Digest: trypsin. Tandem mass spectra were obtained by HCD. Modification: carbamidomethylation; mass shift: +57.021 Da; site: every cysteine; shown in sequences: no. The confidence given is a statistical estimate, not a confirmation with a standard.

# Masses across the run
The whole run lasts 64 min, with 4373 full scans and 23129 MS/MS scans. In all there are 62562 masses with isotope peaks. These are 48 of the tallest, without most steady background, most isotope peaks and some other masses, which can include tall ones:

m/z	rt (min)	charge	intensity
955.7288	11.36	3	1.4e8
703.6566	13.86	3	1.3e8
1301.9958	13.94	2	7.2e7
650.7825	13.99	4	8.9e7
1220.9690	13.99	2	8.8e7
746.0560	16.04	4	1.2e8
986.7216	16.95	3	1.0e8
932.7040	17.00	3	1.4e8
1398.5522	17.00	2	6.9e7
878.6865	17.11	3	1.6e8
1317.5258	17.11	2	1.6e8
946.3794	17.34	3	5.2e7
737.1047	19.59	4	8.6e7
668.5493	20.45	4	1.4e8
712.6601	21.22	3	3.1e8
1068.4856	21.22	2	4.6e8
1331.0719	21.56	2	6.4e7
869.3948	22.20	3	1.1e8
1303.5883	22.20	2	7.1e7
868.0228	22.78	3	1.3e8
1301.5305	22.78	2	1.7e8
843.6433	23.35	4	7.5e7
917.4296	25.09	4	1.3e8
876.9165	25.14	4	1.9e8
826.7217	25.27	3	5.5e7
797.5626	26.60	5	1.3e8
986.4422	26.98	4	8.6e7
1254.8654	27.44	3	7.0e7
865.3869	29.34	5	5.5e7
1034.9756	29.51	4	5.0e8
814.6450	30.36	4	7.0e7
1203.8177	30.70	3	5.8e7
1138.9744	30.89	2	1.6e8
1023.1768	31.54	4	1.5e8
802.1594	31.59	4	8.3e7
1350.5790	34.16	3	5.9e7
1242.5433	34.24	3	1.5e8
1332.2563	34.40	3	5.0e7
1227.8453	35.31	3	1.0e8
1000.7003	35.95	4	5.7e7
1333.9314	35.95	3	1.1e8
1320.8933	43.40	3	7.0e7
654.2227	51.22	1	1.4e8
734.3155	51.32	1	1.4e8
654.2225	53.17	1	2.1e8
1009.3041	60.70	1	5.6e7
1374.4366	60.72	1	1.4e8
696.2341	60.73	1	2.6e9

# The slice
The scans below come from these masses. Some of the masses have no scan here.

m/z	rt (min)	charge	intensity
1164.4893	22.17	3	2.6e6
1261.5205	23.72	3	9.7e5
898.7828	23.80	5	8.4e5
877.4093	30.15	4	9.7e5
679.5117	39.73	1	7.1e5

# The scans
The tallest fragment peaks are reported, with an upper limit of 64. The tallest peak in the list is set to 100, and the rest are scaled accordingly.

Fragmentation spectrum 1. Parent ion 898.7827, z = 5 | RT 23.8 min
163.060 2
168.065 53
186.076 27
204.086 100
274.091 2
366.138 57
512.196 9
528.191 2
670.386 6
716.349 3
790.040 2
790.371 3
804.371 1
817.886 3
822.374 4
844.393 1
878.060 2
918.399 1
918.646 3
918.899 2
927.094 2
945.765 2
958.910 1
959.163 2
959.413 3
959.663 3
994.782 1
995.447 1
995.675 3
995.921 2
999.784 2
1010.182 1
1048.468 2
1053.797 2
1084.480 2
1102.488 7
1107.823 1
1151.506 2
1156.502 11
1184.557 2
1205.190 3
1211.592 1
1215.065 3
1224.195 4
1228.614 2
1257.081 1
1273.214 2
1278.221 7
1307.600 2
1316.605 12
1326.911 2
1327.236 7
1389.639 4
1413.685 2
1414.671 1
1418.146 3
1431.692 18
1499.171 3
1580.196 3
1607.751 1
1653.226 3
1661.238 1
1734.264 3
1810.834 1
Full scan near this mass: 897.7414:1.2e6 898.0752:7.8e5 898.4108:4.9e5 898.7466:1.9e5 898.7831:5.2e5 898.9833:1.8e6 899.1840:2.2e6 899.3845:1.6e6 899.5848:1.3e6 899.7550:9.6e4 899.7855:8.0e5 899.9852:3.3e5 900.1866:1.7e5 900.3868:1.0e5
Annotation: none
Sequence: no confident match

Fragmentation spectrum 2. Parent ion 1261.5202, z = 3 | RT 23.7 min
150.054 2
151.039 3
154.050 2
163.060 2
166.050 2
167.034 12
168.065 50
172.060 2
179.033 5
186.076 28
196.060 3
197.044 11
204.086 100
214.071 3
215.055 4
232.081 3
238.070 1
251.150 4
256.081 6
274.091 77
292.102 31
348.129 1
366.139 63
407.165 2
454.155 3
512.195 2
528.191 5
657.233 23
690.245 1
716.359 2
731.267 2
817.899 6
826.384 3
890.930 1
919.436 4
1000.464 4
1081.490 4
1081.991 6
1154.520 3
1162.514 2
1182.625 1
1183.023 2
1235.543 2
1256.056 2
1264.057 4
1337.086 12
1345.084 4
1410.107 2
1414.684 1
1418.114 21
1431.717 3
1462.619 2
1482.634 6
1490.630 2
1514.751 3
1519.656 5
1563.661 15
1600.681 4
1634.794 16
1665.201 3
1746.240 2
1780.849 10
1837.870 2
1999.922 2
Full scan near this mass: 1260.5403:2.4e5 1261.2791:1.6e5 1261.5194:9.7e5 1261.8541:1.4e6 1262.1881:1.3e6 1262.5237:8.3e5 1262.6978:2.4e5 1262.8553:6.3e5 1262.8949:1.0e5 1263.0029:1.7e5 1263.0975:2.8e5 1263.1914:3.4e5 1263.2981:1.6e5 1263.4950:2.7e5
Annotation: [(826.38, "y6+"), (251.15, "b2+"), (168.07, "HexNAc-2H2O oxonium"), (186.08, "HexNAc-H2O oxonium"), (204.09, "HexNAc oxonium"), (274.09, "NeuAc-H2O oxonium"), (292.10, "NeuAc oxonium"), (366.14, "HexHexNAc oxonium"), (512.20, "HexHexNAcFuc oxonium"), (528.19, "Hex2HexNAc oxonium"), (657.23, "HexHexNAcNeuAc oxonium"), (716.36, "Y0++"), (817.90, "Y1++"), (890.93, "Y1+Fuc++"), (919.44, "Y2++"), (1000.46, "Y3++"), (1081.49, "Y4++"), (1162.51, "Y5++"), (1431.72, "Y0+"), (1634.79, "Y1+"), (1780.85, "Y1+Fuc+"), (1837.87, "Y2+"), (1999.92, "Y3+"), (1081.99, "Y4++ 13C")]
Sequence: IHQN[+2350.8304]ITYQVCR (fairly confident)

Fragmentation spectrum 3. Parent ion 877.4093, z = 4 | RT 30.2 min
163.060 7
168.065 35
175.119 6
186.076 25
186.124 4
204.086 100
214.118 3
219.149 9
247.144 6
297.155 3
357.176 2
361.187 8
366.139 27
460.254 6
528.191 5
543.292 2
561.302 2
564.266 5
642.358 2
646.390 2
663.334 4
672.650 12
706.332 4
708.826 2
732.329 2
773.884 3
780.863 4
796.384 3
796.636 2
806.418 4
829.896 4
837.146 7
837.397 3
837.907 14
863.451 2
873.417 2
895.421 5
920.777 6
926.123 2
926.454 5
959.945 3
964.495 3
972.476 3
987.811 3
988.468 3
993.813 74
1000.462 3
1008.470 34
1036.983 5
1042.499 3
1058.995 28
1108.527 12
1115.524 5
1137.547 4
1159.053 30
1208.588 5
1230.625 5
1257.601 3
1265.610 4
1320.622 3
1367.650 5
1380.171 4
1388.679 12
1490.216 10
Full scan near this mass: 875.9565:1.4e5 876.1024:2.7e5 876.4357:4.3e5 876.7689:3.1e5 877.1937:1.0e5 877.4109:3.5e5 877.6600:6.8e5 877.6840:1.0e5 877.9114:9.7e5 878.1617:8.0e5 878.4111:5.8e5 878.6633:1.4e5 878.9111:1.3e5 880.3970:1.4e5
Annotation: [(175.12, "y1+"), (646.39, "y6+"), (806.42, "y7+"), (837.91, "y14++"), (895.42, "y15++"), (959.95, "y16++"), (1008.47, "y17++"), (672.65, "y17+++"), (1059.00, "y18++"), (706.33, "y18+++"), (1108.53, "y19++"), (1159.05, "y20++"), (1208.59, "y21++"), (1265.61, "y22++"), (247.14, "b2+"), (361.19, "b3+"), (460.25, "b4+"), (561.30, "b5+"), (186.12, "y3-H2O++"), (543.29, "b5-H2O+"), (642.36, "b6-H2O+"), (219.15, "a2+"), (168.07, "HexNAc-2H2O oxonium"), (186.08, "HexNAc-H2O oxonium"), (204.09, "HexNAc oxonium"), (366.14, "HexHexNAc oxonium"), (528.19, "Hex2HexNAc oxonium"), (796.38, "Y2++++"), (926.12, "Y0+++"), (993.81, "Y1+++"), (1115.52, "Y3+++"), (1388.68, "Y0++"), (1490.22, "Y1++"), (214.12, "internal VN"), (796.64, "Y2++++ 13C"), (926.45, "Y0+++ 13C")]
Sequence: FVNVTVTPEDQCRPNNVCTGVLTR plus an N-glycan near 730 Da; its composition is open (fairly confident)

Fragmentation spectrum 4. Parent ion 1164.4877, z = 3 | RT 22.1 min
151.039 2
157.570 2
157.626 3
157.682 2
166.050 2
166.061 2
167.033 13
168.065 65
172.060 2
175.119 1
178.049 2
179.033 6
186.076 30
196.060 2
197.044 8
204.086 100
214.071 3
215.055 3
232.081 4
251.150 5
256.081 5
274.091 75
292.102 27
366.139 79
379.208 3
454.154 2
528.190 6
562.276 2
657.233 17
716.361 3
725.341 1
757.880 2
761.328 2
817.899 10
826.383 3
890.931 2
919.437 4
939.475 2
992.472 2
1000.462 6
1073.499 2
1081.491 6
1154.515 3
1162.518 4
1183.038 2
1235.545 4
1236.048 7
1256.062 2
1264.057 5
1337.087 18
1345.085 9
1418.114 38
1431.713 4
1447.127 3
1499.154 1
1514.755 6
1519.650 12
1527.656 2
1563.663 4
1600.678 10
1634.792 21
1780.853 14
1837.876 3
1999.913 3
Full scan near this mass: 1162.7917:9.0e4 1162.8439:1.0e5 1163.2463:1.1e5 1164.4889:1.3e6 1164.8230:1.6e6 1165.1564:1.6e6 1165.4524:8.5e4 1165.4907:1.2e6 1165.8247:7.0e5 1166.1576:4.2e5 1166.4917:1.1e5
Annotation: [(175.12, "y1+"), (562.28, "y4+"), (725.34, "y5+"), (826.38, "y6+"), (939.48, "y7+"), (251.15, "b2+"), (379.21, "b3+"), (168.07, "HexNAc-2H2O oxonium"), (186.08, "HexNAc-H2O oxonium"), (204.09, "HexNAc oxonium"), (274.09, "NeuAc-H2O oxonium"), (292.10, "NeuAc oxonium"), (366.14, "HexHexNAc oxonium"), (528.19, "Hex2HexNAc oxonium"), (657.23, "HexHexNAcNeuAc oxonium"), (716.36, "Y0++"), (817.90, "Y1++"), (890.93, "Y1+Fuc++"), (919.44, "Y2++"), (992.47, "Y2+Fuc++"), (1000.46, "Y3++"), (1081.49, "Y4++"), (1162.52, "Y5++"), (1431.71, "Y0+"), (1634.79, "Y1+"), (1780.85, "Y1+Fuc+"), (1837.88, "Y2+"), (1999.91, "Y3+")]
Sequence: IHQN[+2059.7349]ITYQVCR (fairly confident)

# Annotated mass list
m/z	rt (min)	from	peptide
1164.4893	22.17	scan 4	IHQN[+2059.7349]ITYQVCR
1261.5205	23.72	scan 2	IHQN[+2350.8304]ITYQVCR
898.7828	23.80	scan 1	unassigned
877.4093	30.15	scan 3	FVNVTVTPEDQCRPNNVCTGVLTR plus an N-glycan near 730 Da; its composition is open
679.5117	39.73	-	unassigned